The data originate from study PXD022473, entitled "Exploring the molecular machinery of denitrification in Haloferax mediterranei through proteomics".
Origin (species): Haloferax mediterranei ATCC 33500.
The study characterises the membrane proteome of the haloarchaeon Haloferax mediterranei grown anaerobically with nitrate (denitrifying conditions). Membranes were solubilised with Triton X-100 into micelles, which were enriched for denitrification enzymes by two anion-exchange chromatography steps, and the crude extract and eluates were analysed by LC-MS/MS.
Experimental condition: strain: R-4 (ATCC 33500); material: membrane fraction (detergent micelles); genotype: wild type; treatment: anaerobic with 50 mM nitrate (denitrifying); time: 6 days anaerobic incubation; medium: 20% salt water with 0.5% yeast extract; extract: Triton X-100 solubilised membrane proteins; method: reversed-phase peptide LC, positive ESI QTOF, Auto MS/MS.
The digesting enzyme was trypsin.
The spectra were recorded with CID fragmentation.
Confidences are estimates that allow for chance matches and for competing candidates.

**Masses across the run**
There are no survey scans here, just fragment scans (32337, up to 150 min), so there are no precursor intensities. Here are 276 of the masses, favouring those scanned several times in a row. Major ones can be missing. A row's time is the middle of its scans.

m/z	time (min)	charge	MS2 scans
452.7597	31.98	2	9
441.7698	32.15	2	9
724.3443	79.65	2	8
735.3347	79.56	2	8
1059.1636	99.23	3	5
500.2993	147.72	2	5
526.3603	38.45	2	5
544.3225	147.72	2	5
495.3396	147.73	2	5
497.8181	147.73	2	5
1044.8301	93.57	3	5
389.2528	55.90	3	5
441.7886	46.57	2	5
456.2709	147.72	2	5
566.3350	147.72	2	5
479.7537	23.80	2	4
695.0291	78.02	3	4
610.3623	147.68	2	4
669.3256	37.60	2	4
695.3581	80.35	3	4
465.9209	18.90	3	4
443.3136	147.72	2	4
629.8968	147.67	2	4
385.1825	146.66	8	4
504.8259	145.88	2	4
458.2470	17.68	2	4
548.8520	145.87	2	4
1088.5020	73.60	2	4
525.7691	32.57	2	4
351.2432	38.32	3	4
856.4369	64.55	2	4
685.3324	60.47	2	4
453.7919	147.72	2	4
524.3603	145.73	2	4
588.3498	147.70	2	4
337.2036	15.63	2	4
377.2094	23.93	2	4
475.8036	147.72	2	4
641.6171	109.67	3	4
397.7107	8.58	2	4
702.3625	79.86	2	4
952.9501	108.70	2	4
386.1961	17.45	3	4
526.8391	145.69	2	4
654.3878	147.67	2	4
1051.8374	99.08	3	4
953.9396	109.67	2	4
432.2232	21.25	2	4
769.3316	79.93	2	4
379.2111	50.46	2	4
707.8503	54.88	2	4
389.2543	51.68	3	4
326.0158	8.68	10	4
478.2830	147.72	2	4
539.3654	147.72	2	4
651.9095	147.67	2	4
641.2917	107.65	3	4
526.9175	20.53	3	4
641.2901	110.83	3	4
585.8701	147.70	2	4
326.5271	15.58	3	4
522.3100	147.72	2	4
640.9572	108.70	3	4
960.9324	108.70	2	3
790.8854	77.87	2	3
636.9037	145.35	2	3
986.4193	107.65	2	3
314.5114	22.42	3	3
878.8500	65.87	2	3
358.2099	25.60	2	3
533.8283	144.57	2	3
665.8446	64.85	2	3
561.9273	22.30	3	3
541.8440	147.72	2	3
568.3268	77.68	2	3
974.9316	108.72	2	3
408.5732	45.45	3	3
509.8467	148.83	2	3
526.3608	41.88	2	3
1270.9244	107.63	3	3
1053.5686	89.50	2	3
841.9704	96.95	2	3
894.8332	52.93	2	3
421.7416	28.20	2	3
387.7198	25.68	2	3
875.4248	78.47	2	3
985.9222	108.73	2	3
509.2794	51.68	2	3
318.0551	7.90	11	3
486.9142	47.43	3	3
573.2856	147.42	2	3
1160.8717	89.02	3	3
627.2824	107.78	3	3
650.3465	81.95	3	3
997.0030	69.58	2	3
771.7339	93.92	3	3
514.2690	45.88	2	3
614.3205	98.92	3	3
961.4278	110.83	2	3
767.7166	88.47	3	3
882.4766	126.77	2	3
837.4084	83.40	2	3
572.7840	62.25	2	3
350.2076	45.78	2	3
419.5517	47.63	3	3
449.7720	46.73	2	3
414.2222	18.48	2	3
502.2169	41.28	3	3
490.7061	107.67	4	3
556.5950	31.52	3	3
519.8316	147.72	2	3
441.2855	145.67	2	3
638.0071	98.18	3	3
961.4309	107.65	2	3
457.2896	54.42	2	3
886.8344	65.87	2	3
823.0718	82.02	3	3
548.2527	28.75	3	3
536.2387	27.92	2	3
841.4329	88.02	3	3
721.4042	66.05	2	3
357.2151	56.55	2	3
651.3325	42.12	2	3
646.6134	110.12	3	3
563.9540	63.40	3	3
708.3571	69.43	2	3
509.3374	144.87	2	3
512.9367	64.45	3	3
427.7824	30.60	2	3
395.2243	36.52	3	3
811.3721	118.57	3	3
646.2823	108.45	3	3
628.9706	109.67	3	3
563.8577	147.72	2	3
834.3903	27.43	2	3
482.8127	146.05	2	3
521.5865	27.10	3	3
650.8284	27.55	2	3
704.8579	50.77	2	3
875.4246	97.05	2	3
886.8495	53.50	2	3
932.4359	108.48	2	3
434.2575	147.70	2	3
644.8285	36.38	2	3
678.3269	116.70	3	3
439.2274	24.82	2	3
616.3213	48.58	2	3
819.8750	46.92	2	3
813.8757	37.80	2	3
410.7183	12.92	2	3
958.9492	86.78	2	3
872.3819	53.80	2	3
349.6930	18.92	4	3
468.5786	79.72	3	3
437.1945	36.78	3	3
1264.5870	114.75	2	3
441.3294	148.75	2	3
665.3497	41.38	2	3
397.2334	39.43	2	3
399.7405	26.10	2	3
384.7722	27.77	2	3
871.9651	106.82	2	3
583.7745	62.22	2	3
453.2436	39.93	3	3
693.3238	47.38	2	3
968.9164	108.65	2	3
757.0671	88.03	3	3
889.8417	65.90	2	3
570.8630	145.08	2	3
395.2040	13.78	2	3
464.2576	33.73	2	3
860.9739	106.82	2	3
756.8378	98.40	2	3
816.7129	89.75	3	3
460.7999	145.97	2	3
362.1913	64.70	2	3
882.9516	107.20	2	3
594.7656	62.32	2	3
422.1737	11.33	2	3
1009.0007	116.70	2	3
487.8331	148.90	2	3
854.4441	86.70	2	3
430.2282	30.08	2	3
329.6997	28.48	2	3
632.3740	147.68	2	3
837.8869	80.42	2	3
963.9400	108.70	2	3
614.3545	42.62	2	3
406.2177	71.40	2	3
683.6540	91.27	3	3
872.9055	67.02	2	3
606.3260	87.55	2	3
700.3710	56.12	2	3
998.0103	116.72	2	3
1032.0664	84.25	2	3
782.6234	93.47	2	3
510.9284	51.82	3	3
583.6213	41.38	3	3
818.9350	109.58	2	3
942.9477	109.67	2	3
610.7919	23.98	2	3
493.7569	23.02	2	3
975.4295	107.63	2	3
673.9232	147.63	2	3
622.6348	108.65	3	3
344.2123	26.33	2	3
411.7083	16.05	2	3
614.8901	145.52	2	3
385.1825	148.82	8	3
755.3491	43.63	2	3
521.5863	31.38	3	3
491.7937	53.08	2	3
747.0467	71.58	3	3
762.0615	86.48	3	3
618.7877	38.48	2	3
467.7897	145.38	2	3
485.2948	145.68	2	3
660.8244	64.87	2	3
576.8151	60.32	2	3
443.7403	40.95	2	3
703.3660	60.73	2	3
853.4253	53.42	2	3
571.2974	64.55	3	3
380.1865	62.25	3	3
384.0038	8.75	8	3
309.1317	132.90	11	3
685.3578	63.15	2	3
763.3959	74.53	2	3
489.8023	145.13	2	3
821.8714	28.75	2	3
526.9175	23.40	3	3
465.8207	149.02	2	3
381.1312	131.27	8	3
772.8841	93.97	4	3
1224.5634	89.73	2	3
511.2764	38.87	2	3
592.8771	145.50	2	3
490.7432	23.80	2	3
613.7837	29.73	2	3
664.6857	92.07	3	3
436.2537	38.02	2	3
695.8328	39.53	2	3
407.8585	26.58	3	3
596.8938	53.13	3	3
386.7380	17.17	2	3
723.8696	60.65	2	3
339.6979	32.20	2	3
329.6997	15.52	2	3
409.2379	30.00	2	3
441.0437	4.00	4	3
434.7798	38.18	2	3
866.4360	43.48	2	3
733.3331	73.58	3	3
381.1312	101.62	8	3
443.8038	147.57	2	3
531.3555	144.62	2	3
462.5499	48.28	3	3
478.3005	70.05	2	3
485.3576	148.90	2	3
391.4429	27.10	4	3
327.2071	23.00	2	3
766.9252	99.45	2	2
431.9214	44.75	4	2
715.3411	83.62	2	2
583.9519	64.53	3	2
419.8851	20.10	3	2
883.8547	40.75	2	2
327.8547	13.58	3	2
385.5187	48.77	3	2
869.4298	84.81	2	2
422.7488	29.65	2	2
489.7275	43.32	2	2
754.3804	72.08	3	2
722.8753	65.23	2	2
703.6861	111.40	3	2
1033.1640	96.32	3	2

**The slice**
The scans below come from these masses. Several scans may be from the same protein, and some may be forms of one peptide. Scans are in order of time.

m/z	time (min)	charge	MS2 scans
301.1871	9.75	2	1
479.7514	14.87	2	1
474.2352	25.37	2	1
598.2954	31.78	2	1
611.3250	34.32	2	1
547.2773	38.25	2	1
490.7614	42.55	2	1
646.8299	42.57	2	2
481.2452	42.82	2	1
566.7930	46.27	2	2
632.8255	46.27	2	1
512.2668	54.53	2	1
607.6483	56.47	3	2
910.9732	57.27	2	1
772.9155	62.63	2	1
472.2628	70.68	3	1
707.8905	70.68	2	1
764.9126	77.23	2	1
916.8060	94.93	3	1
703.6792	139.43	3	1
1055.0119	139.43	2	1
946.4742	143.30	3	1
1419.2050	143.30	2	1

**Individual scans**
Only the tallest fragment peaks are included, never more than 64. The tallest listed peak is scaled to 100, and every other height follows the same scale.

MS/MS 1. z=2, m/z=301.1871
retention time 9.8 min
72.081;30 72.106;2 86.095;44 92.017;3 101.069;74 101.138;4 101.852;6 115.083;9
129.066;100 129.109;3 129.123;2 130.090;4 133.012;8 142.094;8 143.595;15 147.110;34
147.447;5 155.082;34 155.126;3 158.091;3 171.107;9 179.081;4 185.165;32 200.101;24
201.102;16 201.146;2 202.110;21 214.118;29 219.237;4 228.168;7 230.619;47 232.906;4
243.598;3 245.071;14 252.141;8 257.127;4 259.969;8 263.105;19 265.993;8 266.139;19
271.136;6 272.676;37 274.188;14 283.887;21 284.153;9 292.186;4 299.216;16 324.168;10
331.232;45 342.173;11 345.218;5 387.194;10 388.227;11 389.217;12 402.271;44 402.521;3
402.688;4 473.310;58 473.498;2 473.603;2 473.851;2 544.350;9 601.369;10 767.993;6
Sequence: GAAAALK
Match confidence: confident, 99%
From: A-type ATP synthase subunit D (atpD, I3R1D4)
Labelled peaks: b2 (129.07) | a2 (101.07) | y5 (473.31) | y3 (331.23) | y4 (402.27) | imm L/I (86.10) | y6++ (272.68) | y1 (147.11) | internal AAA (214.12) | b3 (200.10) | b5 (342.17) | b5-H2O (324.17) | precursor (601.37) | y6 (544.35) | b4 (271.14) | precursor-H2O++ (292.19)

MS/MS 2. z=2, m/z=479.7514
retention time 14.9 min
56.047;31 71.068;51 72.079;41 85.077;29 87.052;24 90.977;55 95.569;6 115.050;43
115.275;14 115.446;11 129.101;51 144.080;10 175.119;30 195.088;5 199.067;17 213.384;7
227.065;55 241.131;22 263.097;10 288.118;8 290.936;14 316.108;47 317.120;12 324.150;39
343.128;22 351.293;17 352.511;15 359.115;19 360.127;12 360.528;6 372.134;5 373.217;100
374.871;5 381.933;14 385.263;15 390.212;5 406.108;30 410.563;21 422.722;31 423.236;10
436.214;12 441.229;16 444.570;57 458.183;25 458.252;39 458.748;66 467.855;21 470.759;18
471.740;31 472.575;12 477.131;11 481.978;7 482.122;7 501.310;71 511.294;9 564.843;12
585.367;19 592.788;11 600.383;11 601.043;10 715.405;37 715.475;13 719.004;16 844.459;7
Sequence: (carb)-AEDVKPTR
Match confidence: probable, 90%
From: A-type ATP synthase subunit D (atpD, I3R1D4)
Labelled peaks: y3 (373.22) | y4 (501.31) | b1 (115.05) | imm V (72.08) | y6 (715.41) | y7++ (422.72) | y1 (175.12) | b4 (458.18) | b3 (359.12) | y5 (600.38) | y7 (844.46)

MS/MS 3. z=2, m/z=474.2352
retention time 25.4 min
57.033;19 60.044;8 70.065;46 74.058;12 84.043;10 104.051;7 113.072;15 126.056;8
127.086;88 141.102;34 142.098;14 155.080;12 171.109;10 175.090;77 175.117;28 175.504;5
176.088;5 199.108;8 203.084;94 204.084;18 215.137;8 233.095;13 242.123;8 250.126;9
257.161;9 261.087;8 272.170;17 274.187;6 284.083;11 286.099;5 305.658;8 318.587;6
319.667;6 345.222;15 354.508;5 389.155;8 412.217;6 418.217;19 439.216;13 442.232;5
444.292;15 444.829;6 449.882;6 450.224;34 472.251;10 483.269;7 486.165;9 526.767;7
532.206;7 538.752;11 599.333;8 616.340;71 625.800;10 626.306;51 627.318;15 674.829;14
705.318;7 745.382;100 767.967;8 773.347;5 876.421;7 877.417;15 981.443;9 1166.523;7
Sequence: AMEGDVAVR
Match confidence: confident, 99%
From: A-type ATP synthase subunit D (atpD, I3R1D4)
Labelled peaks: y7 (745.38) | b2 (203.08) | a2 (175.09) | y6 (616.34) | y1 (175.12) | y4 (444.29) | y3 (345.22) | imm E-H2O (84.04) | b5-H2O (486.17) | y2-NH3 (257.16) | y8 (876.42) | imm M (104.05) | y2 (274.19) | b8 (773.35)

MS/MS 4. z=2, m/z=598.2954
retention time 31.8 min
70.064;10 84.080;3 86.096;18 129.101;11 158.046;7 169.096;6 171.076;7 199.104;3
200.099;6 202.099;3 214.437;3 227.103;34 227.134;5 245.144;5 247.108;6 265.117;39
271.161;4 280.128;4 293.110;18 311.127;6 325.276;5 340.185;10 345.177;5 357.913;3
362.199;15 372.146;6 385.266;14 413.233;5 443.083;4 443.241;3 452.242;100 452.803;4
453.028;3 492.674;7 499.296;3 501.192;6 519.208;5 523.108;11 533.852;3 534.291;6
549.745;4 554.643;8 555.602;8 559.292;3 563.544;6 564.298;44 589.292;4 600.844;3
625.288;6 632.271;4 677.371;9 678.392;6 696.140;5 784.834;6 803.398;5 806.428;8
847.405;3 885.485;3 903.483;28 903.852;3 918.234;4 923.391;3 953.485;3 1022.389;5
Sequence: EYPEITTQSK
Match confidence: confident, 99%
From: A-type ATP synthase subunit D (atpD, I3R1D4)
Labelled peaks: y8++ (452.24) | y5 (564.30) | a2 (265.12) | internal PE (227.10) | y8 (903.48) | imm L/I (86.10) | b2 (293.11) | y3 (362.20) | y1-H2O (129.10) | internal PEI (340.19) | imm P (70.06) | y6 (677.37) | y7 (806.43) | b4-H2O (501.19) | y3-NH3 (345.18) | b4 (519.21) | precursor-H2O++ (589.29) | y8-H2O++ (443.24) | imm K-NH3 (84.08) | y8-H2O (885.49)

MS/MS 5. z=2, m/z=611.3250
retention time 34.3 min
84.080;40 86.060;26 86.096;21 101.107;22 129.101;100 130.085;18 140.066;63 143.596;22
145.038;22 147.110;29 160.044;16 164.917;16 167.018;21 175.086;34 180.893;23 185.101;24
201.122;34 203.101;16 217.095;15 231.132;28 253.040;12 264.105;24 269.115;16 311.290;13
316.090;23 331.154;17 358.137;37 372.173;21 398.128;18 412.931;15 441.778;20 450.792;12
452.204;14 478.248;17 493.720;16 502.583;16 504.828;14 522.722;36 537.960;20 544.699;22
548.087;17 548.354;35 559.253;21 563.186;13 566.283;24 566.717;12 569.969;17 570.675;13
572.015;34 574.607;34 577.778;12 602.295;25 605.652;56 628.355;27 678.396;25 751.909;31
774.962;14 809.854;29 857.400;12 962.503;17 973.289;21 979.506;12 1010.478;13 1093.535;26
Sequence: KMLEEIETTK
Match confidence: probable, 90%
From: A-type ATP synthase subunit D (atpD, I3R1D4)
Labelled peaks: y1-H2O (129.10) | imm K-NH3 (84.08) | y2-NH3 (231.13) | y9 (1093.54) | a1 (101.11) | imm L/I (86.10) | y1-NH3 (130.09) | y4 (478.25) | y8 (962.50)

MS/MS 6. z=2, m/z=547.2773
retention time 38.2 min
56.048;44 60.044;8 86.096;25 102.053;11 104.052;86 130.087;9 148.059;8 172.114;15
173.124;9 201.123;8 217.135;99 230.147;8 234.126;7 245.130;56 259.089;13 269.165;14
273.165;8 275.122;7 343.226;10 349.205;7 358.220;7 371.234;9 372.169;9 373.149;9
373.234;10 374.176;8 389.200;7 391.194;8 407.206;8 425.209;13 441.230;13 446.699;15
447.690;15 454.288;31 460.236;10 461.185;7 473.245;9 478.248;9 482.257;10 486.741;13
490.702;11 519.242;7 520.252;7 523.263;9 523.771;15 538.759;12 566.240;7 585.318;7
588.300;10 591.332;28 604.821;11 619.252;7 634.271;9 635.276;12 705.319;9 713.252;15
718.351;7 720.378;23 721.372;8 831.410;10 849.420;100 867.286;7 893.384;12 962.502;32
Sequence: MLEEIETTK
Match confidence: confident, 99%
From: A-type ATP synthase subunit D (atpD, I3R1D4)
Labelled peaks: y7 (849.42) | a2 (217.14) | imm M (104.05) | b2 (245.13) | y8 (962.50) | y5 (591.33) | imm L/I (86.10) | y6 (720.38) | y7++ (425.21) | internal EE (259.09) | precursor-NH3++ (538.76) | imm E (102.05) | y4-H2O (460.24) | y7-H2O (831.41) | y8-NH3++ (473.25) | y4 (478.25) | y1-NH3 (130.09) | b3 (374.18) | y2-H2O (230.15) | y3 (349.21)

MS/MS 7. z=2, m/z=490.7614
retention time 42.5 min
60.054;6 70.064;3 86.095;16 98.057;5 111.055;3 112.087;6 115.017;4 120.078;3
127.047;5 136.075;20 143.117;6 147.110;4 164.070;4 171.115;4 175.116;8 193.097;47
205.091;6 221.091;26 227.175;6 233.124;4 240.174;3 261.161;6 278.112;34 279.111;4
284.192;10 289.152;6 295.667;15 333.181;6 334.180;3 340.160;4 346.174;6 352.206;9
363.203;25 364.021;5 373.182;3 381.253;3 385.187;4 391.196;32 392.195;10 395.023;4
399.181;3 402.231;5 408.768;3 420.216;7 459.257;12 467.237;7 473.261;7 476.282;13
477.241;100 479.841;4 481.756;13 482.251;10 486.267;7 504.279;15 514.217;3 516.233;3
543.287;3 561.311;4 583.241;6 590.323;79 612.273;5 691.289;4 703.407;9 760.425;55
Sequence: GYGLLGSSAR
Match confidence: confident, 99%
From: A-type ATP synthase subunit D (atpD, I3R1D4)
Labelled peaks: y5 (477.24) | y6 (590.32) | y8 (760.43) | a2 (193.10) | b3 (278.11) | b4 (391.20) | b2 (221.09) | a4 (363.20) | imm Y (136.08) | imm L/I (86.10) | y6++ (295.67) | b5 (504.28) | precursor-H2O++ (481.76) | a5 (476.28) | precursor-NH3++ (482.25) | y7++ (352.21) | y7 (703.41) | y1 (175.12) | y4 (420.22) | b5-H2O (486.27) | imm R-NH3 (112.09) | internal LL (227.18) | b4-H2O (373.18) | b6-H2O (543.29)

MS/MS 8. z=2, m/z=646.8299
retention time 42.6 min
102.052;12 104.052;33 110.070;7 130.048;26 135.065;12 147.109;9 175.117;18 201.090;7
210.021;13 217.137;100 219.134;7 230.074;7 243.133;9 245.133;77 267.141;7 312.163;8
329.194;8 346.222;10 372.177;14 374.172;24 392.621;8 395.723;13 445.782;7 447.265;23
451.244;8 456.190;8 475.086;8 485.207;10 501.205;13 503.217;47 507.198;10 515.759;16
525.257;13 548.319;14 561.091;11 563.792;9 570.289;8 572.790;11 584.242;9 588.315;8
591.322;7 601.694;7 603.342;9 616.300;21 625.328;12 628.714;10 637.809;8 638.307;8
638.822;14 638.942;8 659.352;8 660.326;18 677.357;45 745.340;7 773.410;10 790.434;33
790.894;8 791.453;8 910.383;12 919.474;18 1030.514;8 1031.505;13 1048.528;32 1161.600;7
Relative to scan 6, the neutral mass is about 199.11 Da heavier. Recurring here: that scan's b2 and b3. Shifted by that mass: scan 6's y3 to 548.32 (y4 here), y4 to 677.36 (y5 here), y5 to 790.43 (y6 here), y6 to 919.47 (y7 here), y7 to 1048.53 (y8 here).
Sequence: MLEEIETTK(carb)R
Match confidence: probable, 90%
From: A-type ATP synthase subunit D (atpD, I3R1D4)
Labelled peaks: a2 (217.14) | b2 (245.13) | b4 (503.22) | y5 (677.36) | imm M (104.05) | y6 (790.43) | y8 (1048.53) | b3 (374.17) | y3 (447.27) | b5 (616.30) | y7 (919.47) | y5-NH3 (660.33) | y1 (175.12) | y8-H2O++ (515.76) | internal LEE (372.18) | y4 (548.32) | y6++ (395.72) | y8-NH3 (1031.51) | y9-NH3++ (572.79) | y6-NH3 (773.41) | y2 (346.22) | b4-H2O (485.21) | internal LE (243.13) | y5-H2O (659.35) | y2-NH3 (329.19) | y7-H2O++ (451.24) | precursor-NH3++ (638.31) | y8-H2O (1030.51) | y9 (1161.60) | b6 (745.34)

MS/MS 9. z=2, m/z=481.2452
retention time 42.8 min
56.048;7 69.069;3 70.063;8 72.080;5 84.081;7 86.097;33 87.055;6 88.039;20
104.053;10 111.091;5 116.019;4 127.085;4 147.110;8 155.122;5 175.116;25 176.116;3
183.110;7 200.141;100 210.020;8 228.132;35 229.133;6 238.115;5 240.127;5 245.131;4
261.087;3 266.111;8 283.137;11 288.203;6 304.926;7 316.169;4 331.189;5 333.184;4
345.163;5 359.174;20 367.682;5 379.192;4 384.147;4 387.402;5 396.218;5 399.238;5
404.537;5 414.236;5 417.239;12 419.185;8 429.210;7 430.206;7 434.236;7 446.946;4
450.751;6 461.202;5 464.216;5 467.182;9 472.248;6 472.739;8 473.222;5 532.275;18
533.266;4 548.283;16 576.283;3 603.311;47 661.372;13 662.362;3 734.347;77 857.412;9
Sequence: NLMAIEDR
Match confidence: confident, 99%
From: A-type ATP synthase subunit D (atpD, I3R1D4)
Labelled peaks: a2 (200.14) | y6 (734.35) | y5 (603.31) | b2 (228.13) | imm L/I (86.10) | y1 (175.12) | imm D (88.04) | b3 (359.17) | y4 (532.28) | imm M (104.05) | y3 (419.19) | b4 (430.21) | a1 (87.06) | y6++ (367.68) | internal LM (245.13) | internal LMA (316.17)

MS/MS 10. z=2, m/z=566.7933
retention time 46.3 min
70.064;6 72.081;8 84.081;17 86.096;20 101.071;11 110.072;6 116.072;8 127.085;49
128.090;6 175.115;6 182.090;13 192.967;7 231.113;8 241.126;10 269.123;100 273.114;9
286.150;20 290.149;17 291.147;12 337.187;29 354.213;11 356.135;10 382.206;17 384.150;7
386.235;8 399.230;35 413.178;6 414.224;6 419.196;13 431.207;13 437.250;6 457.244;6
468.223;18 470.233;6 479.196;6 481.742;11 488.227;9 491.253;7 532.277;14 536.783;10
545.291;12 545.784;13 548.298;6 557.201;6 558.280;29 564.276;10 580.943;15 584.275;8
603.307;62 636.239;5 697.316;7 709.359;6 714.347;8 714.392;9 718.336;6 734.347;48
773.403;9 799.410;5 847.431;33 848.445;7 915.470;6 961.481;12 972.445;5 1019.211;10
Relative to scan 9, this peptide measures about 171.10 Da heavier. Recurring here: that scan's y3, y4, y5 and y6. Shifted by that mass: scan 9's b2 to 399.23 (b3 here).
Sequence: K(carb)NLMAIEDR
Match confidence: probable, 90%
From: A-type ATP synthase subunit D (atpD, I3R1D4)
Labelled peaks: b2-NH3 (269.12) | y5 (603.31) | y6 (734.35) | b3 (399.23) | y7 (847.43) | precursor-NH3++ (558.28) | b2 (286.15) | imm L/I (86.10) | b3-NH3 (382.21) | y2 (290.15) | y4 (532.28) | y3 (419.20) | y8 (961.48) | b6 (714.39) | b5-NH3 (584.28)

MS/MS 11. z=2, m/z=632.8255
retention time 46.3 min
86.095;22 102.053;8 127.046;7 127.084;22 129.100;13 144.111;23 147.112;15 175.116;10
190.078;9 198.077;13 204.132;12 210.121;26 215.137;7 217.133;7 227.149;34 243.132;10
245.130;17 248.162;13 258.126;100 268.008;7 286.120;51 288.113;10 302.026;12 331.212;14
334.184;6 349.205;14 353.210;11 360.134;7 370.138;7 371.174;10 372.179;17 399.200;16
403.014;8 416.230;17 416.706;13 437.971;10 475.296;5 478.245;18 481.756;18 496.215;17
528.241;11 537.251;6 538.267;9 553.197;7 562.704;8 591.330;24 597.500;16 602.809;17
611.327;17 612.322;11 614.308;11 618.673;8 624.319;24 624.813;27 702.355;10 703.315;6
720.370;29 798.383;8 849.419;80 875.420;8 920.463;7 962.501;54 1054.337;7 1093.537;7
Compared with scan 5, this peptide measures about 43.00 Da heavier. Recurring here: scan 5's y4, y8 and y9.
Sequence: K(carb)MLEEIETTK
Match confidence: likely, 75%
Could also be: (carb)-KMLEEIETTK (unlikely, 15%)
From: A-type ATP synthase subunit D (atpD, I3R1D4)
Labelled peaks (best match): y7 (849.42) | y8 (962.50) | b2-NH3 (286.12) | y6 (720.37) | precursor-NH3++ (624.32) | y5 (591.33) | a1 (144.11) | imm L/I (86.10) | y4 (478.25) | y8++ (481.76) | internal ML (245.13) | b3 (416.23) | b3-NH3 (399.20) | y1 (147.11) | y3 (349.21) | y1-H2O (129.10) | y2 (248.16) | y7-NH3++ (416.71) | b4-NH3 (528.24) | y6-H2O (702.36) | internal LE (243.13) | y9-H2O++ (538.27) | imm E (102.05) | y9 (1093.54) | internal LE-CO (215.14)

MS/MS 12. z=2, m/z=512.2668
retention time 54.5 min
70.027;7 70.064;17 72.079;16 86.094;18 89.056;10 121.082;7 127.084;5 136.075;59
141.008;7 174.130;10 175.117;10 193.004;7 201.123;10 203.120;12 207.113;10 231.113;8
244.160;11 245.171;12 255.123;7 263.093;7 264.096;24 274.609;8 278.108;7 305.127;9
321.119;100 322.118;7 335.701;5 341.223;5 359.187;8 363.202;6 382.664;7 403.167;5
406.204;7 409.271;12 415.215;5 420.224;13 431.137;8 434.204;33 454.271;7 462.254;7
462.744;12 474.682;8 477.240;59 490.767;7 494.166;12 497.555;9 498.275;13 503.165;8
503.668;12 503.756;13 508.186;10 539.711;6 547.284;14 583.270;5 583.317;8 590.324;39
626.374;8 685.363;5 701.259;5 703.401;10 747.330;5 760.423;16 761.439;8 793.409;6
Relative to scan 7, this peptide measures about 43.01 Da heavier. The peaks in common include scan 7's y1, y4, y5, y6, y7 and y8. Moved by the same mass: that scan's b2 to 264.10, b3 to 321.12, b4 to 434.20, b5 to 547.28.
Sequence: (carb)-GYGLLGSSAR
Match confidence: probable, 85%
From: A-type ATP synthase subunit D (atpD, I3R1D4)
Labelled peaks: b3 (321.12) | imm Y (136.08) | y5 (477.24) | y6 (590.32) | b4 (434.20) | b2 (264.10) | imm L/I (86.09) | y8 (760.42) | b5 (547.28) | precursor-NH3++ (503.76) | y4 (420.22) | y7 (703.40) | y1 (175.12) | a4 (406.20) | y9++ (462.25)

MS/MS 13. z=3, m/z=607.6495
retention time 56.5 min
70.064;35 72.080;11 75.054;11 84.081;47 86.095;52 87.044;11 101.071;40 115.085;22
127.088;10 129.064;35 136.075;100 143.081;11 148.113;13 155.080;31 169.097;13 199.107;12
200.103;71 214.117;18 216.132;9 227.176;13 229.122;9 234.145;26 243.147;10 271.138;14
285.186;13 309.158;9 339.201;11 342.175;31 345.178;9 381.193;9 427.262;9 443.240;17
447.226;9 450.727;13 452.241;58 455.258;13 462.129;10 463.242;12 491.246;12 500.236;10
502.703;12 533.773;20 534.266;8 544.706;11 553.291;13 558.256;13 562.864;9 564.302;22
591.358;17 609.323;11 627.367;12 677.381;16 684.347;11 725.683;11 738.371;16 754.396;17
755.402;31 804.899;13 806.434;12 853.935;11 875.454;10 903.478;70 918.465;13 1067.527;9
Compared with scan 4, this peptide measures about 625.35 Da heavier. Shared peaks include scan 4's y5, y6, y7, y8 and y8++. Moved by the same mass: that scan's b2 to 918.47 (b9 here).
Sequence: GAAAALK(carb)EYPEITTQSK
Match confidence: probable, 90%
From: A-type ATP synthase subunit D (atpD, I3R1D4)
Labelled peaks: imm Y (136.08) | b3 (200.10) | y8 (903.48) | y8++ (452.24) | imm L/I (86.10) | imm K-NH3 (84.08) | a2 (101.07) | imm P (70.06) | b2 (129.06) | b8 (755.40) | b5 (342.18) | y2 (234.15) | y5 (564.30) | internal AA-CO (115.09) | y9++ (533.77) | internal AAA (214.12) | y8-H2O++ (443.24) | y6 (677.38) | b8-NH3 (738.37) | b4 (271.14) | b9 (918.47) | b9-H2O++ (450.73) | b6 (455.26) | y7 (806.43) | y6++ (339.20) | internal AA (143.08) | a4 (243.15) | a6 (427.26) | y2-H2O (216.13) | y3-NH3 (345.18)

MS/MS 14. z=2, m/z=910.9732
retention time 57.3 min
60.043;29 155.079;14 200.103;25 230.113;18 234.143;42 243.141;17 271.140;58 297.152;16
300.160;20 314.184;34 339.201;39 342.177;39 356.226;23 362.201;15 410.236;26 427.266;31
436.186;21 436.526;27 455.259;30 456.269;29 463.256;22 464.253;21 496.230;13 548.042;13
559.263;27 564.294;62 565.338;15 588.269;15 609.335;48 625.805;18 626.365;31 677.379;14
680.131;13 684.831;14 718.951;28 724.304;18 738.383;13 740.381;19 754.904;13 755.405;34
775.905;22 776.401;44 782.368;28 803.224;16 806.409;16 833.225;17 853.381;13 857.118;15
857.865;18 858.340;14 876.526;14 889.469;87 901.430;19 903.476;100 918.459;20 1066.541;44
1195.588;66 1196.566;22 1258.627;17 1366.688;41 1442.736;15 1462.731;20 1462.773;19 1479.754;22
Same neutral mass as scan 13, in a different charge state. Shared peaks include that scan's b5, b6, b8, b9, y2, y5, y6 and y8.
Sequence: GAAAALK(carb)EYPEITTQSK
Match confidence: probable, 90%
From: A-type ATP synthase subunit D (atpD, I3R1D4)
Labelled peaks: y8 (903.48) | y10 (1195.59) | y5 (564.29) | b4 (271.14) | b7-NH3 (609.34) | y9 (1066.54) | y2 (234.14) | y11 (1366.69) | b5 (342.18) | a5 (314.18) | b8 (755.41) | a6 (427.27) | b7 (626.37) | b6 (455.26) | b3 (200.10) | internal ALK(carb) (356.23) | y13++ (775.91) | y12 (1479.75) | y4 (463.26) | b9 (918.46) | y12-NH3 (1462.73) | b9-NH3 (901.43) | y12++ (740.38) | internal TQ (230.11) | y3 (362.20) | b14-NH3 (1442.74) | y6 (677.38) | b8-NH3 (738.38)

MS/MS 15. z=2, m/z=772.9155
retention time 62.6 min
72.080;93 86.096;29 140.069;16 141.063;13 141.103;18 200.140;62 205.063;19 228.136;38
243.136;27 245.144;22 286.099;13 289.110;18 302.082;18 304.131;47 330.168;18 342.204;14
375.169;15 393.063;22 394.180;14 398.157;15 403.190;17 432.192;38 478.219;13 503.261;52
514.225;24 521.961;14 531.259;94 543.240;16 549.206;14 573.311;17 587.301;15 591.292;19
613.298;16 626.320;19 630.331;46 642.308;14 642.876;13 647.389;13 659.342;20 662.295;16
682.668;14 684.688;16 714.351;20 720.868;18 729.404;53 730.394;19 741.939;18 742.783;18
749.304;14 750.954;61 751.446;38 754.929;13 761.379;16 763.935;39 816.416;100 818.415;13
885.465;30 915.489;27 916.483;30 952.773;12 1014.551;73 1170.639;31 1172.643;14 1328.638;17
Sequence: NIM(ox)GVVVPQIESSR
Match confidence: probable, 90%
From: A-type ATP synthase subunit D (atpD, I3R1D4)
Labelled peaks: y7 (816.42) | b5 (531.26) | imm V (72.08) | y9 (1014.55) | a2 (200.14) | b7 (729.40) | a5 (503.26) | internal M(ox)GV (304.13) | b6 (630.33) | b4 (432.19) | b2 (228.14) | y11 (1170.64) | imm L/I (86.10) | y8 (915.49) | internal IE (243.14) | b5-NH3 (514.23) | y12++ (659.34) | internal M(ox)G (205.06) | internal IES (330.17) | b6-NH3 (613.30) | b3 (375.17) | internal PQIESS (642.31) | y4 (478.22)

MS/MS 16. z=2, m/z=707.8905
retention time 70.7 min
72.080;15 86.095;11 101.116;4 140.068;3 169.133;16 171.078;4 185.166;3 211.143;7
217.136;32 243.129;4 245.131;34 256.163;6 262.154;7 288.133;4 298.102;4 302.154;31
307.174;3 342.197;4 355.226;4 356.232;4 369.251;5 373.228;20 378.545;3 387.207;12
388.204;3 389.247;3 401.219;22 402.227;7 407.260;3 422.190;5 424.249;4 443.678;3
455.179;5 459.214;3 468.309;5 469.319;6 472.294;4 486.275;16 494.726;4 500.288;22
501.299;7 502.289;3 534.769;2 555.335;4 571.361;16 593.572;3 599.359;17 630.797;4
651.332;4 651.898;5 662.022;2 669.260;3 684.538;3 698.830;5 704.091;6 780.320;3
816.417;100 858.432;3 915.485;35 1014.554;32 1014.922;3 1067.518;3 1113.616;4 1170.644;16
Relative to scan 15, this peptide measures about 130.05 Da lighter. The peaks in common include scan 15's y7, y8, y9 and y11. Shifted by that mass: that scan's b5 to 401.22 (b4 here), b6 to 500.29 (b5 here), b7 to 599.36 (b6 here).
Sequence: IMGVVVPQIESSR
Match confidence: confident, 99%
From: A-type ATP synthase subunit D (atpD, I3R1D4)
Labelled peaks: y7 (816.42) | y8 (915.49) | b2 (245.13) | a2 (217.14) | y9 (1014.55) | b3 (302.15) | b4 (401.22) | b5 (500.29) | a4 (373.23) | b6 (599.36) | y11 (1170.64) | a6 (571.36) | imm V (72.08) | internal MGVV (387.21) | imm L/I (86.10) | internal GVV (256.16) | y10 (1113.62) | a5 (472.29)

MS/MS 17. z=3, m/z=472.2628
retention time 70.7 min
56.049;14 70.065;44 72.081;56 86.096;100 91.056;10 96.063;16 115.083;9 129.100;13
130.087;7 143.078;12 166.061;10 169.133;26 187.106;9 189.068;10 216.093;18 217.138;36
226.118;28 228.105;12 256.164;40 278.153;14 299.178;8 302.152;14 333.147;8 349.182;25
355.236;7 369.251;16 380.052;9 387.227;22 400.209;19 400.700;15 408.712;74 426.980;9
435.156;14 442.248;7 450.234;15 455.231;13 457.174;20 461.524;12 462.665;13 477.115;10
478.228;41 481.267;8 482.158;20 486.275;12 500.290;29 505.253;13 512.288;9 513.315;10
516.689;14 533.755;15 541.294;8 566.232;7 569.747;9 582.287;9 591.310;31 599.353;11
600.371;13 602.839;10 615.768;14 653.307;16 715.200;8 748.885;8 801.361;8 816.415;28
The same neutral mass as scan 16, at another charge and at about the same time. The peaks in common include that scan's b3, b5, b6 and y7.
Sequence: IMGVVVPQIESSR
Match confidence: confident, 99%
From: A-type ATP synthase subunit D (atpD, I3R1D4)
Labelled peaks: imm L/I (86.10) | y7++ (408.71) | imm V (72.08) | imm P (70.07) | y4 (478.23) | internal GVV (256.16) | a2 (217.14) | y5 (591.31) | b5 (500.29) | y7 (816.42) | internal PQ (226.12) | y3 (349.18) | b3 (302.15) | b6 (599.35) | internal MG (189.07)

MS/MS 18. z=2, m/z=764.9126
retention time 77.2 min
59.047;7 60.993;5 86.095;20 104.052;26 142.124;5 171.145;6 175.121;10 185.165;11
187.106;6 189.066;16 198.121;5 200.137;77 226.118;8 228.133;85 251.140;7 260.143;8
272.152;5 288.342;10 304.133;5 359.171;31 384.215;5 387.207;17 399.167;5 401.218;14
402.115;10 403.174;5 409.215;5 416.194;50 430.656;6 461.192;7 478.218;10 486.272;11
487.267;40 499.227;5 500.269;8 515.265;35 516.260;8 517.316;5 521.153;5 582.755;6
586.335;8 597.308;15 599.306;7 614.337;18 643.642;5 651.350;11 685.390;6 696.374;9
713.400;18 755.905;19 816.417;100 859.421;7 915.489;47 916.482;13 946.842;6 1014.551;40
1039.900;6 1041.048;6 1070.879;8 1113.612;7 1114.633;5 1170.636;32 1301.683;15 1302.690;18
Against scan 15, the neutral mass is about 16.01 Da lighter. Shared peaks include that scan's b2, y4, y7, y8, y9 and y11. Shifted by that mass: that scan's b3 to 359.17, b4 to 416.19, b5 to 515.27, b6 to 614.34, b7 to 713.40.
Sequence: NIMGVVVPQIESSR
Match confidence: confident, 99%
From: A-type ATP synthase subunit D (atpD, I3R1D4)
Labelled peaks: y7 (816.42) | b2 (228.13) | a2 (200.14) | b4 (416.19) | y8 (915.49) | y9 (1014.55) | a5 (487.27) | b5 (515.27) | y11 (1170.64) | b3 (359.17) | imm M (104.05) | imm L/I (86.10) | precursor-H2O++ (755.91) | b7 (713.40) | b6 (614.34) | y12 M+1 (1302.69) | internal MGVV (387.21) | y12 (1301.68) | b6-NH3 (597.31) | internal IMGV (401.22) | y12++ (651.35) | y4 (478.22) | y1 (175.12) | b7-NH3 (696.37) | internal PQ (226.12) | a6 (586.34) | y4-NH3 (461.19) | y10 (1113.61) | internal PQ-CO (198.12) | b4-NH3 (399.17)

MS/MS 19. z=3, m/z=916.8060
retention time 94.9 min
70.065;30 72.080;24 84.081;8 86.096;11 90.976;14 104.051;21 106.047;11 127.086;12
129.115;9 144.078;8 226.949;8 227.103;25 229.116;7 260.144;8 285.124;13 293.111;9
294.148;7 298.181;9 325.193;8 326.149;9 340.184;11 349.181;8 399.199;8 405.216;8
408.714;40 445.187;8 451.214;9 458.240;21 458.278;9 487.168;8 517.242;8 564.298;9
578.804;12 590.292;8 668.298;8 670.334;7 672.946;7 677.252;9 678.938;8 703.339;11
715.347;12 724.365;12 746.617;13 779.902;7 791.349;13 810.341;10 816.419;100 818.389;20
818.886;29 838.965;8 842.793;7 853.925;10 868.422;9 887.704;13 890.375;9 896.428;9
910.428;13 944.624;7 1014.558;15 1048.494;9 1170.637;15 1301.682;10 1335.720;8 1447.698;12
Sequence: EYPEITTQSK(carb)NIMGVVVPQIESSR
Match confidence: unlikely, 15%
Could also be: (carb)-EYPEITTQSKNIMGVVVPQIESSR (unlikely, 10%)
From: A-type ATP synthase subunit D (atpD, I3R1D4), if the peptide is right
Labelled peaks (best match): y7 (816.42) | y7++ (408.71) | imm P (70.07) | b14++ M+1 (818.89) | internal PE (227.10) | imm V (72.08) | y8++ (458.24) | imm M (104.05) | b14++ (818.39) | y11 (1170.64) | y9 (1014.56) | b12 (1447.70) | b12++ (724.37) | b12-H2O++ (715.35) | internal PEI (340.18) | imm L/I (86.10) | y12 (1301.68) | imm R (129.12) | b2 (293.11) | y3 (349.18) | internal PEITTQ (670.33)

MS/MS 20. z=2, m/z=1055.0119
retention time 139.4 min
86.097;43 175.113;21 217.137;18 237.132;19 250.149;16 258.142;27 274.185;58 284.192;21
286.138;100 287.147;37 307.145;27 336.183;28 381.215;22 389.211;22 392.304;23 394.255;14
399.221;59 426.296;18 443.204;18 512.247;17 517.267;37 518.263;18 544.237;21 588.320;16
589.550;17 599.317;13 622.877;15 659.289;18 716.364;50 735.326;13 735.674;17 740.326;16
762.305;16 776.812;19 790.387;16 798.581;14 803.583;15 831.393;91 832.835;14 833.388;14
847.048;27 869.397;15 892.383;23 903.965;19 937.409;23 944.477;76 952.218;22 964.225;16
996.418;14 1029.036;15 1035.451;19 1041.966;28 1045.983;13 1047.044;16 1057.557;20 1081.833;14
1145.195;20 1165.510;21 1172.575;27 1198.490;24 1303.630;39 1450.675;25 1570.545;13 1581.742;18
Sequence: DGLIMEFMDILDQAQDVR
Match confidence: probable, 90%
From: A-type ATP synthase subunit D (atpD, I3R1D4)
Labelled peaks: b3 (286.14) | y7 (831.39) | y8 (944.48) | b4 (399.22) | y2 (274.19) | y6 (716.36) | imm L/I (86.10) | y11 (1303.63) | y4 (517.27) | a3 (258.14) | y10 (1172.58) | y12 (1450.68) | b8 (937.41) | y3 (389.21) | b4-H2O (381.22) | b10 (1165.51) | y9 (1057.56) | b5-H2O (512.25) | y5 (588.32) | y13++ (790.39) | precursor-H2O++ (1045.98)

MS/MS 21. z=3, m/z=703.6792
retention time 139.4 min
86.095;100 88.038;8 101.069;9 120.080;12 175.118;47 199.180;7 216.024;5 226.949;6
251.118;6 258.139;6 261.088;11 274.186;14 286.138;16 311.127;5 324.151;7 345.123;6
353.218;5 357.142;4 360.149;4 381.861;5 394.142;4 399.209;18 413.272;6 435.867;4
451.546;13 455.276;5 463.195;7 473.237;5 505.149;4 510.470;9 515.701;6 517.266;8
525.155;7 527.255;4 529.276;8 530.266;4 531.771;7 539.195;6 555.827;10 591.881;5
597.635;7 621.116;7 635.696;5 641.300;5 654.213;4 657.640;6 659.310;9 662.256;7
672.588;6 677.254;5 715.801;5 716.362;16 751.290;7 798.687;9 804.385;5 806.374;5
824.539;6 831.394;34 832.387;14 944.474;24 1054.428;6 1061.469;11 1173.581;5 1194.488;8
Same neutral mass as scan 20, in a different charge state and at about the same time. Recurring here: scan 20's b3, y2, y4, y6, y7 and y8.
Sequence: DGLIMEFMDILDQAQDVR
Match confidence: probable, 90%
From: A-type ATP synthase subunit D (atpD, I3R1D4)
Labelled peaks: imm L/I (86.10) | y1 (175.12) | y7 (831.39) | y8 (944.47) | y6 (716.36) | b3 (286.14) | y2 (274.19) | imm F (120.08) | internal ME (261.09) | b6 (659.31) | a1 (88.04) | y9++ (529.28) | y4 (517.27) | internal MEFM (539.20) | internal MDIL (473.24) | b6-H2O (641.30) | b7 (806.37) | b5 (530.27) | internal FMD (394.14)

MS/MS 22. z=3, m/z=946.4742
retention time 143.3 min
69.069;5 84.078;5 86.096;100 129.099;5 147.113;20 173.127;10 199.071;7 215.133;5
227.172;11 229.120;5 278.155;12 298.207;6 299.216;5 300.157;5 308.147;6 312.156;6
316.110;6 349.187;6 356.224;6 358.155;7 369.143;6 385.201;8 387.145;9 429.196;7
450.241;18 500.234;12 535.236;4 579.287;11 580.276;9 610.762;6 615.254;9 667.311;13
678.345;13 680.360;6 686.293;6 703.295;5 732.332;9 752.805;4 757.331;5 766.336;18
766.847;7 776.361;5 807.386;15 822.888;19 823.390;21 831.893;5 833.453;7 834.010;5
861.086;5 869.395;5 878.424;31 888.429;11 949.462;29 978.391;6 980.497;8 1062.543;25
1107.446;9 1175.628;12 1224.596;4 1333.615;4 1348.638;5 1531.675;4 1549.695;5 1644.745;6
Sequence: IDEAADAYEELLESIILAAEVETAMK
Match confidence: confident, 99%
From: A-type ATP synthase subunit D (atpD, I3R1D4)
Labelled peaks: imm L/I (86.10) | y8 (878.42) | y9 (949.46) | y10 (1062.54) | y1 (147.11) | y4 (450.24) | y7 (807.39) | y6 (678.35) | y2 (278.16) | b5 (500.23) | y11 (1175.63) | y5 (579.29) | internal LL (227.17) | b6 (615.25) | b10 (1107.45) | b4 (429.20) | b3 (358.16) | b7 (686.29) | b9 (978.39) | y3 (349.19) | b15-H2O (1644.75) | b2 (229.12) | b14 (1549.70) | b12 (1333.62) | internal YEEL (535.24) | b14-H2O (1531.68)

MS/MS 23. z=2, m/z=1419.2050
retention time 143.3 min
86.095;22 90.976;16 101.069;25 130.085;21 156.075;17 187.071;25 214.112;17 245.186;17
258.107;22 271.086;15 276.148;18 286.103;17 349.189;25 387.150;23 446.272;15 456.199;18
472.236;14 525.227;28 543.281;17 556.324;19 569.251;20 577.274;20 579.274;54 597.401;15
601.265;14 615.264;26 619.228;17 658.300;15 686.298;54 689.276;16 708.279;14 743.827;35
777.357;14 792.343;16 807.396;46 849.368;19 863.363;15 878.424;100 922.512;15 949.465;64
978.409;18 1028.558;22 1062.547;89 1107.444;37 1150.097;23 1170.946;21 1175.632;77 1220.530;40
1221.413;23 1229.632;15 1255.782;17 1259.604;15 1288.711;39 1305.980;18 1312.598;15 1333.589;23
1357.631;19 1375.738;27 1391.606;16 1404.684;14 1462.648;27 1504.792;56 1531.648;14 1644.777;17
The same neutral mass as scan 22, in a different charge state and at about the same time. Recurring here: that scan's b12, y3, y5, y7, y8, y9, y10 and y11.
Sequence: IDEAADAYEELLESIILAAEVETAMK
Match confidence: confident, 99%
From: A-type ATP synthase subunit D (atpD, I3R1D4)
Labelled peaks: y8 (878.42) | y10 (1062.55) | y11 (1175.63) | y9 (949.47) | y14 (1504.79) | y5 (579.27) | b7 (686.30) | y7 (807.40) | b11 (1220.53) | y12 (1288.71) | b10 (1107.44) | b13 (1462.65) | y13 (1375.74) | b6 (615.26) | internal AD (187.07) | y3 (349.19) | internal DEAA (387.15) | b12 (1333.59) | imm L/I (86.10) | internal AAD (258.11) | y1-NH3 (130.09) | b8 (849.37) | b9 (978.41) | b15-H2O (1644.78) | a7 (658.30)

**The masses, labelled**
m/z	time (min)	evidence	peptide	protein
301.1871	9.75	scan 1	GAAAALK	atpD
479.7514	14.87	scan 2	(carb)-AEDVKPTR	atpD
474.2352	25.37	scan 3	AMEGDVAVR	atpD
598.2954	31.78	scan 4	EYPEITTQSK	atpD
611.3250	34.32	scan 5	KMLEEIETTK	atpD
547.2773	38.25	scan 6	MLEEIETTK	atpD
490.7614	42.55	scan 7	GYGLLGSSAR	atpD
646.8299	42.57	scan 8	MLEEIETTK(carb)R	atpD
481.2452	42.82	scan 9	NLMAIEDR	atpD
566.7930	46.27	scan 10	K(carb)NLMAIEDR	atpD
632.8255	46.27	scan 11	K(carb)MLEEIETTK (site uncertain)	atpD
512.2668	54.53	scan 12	(carb)-GYGLLGSSAR	atpD
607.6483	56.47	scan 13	GAAAALK(carb)EYPEITTQSK	atpD
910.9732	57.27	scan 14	GAAAALK(carb)EYPEITTQSK	atpD
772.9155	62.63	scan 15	NIM(ox)GVVVPQIESSR	atpD
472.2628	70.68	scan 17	IMGVVVPQIESSR	atpD
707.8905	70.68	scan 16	IMGVVVPQIESSR	atpD
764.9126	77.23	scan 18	NIMGVVVPQIESSR	atpD
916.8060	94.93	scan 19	EYPEITTQSK(carb)NIMGVVVPQIESSR (only a guess)	atpD, if the peptide is right
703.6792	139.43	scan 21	DGLIMEFMDILDQAQDVR	atpD
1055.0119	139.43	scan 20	DGLIMEFMDILDQAQDVR	atpD
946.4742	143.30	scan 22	IDEAADAYEELLESIILAAEVETAMK	atpD
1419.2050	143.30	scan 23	IDEAADAYEELLESIILAAEVETAMK	atpD

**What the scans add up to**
- Scans 1, 2, 3, 4, 5, 6, 7, 8, 9, 10, 11, 12, 13, 14, 15, 16, 17, 18, 20, 21, 22 and 23: 15 peptides of A-type ATP synthase subunit D (atpD, I3R1D4). These scans cover residues 2-18, 34-51, 70-109 and 118-164 of its 228 residues. Scan 19 may belong here too.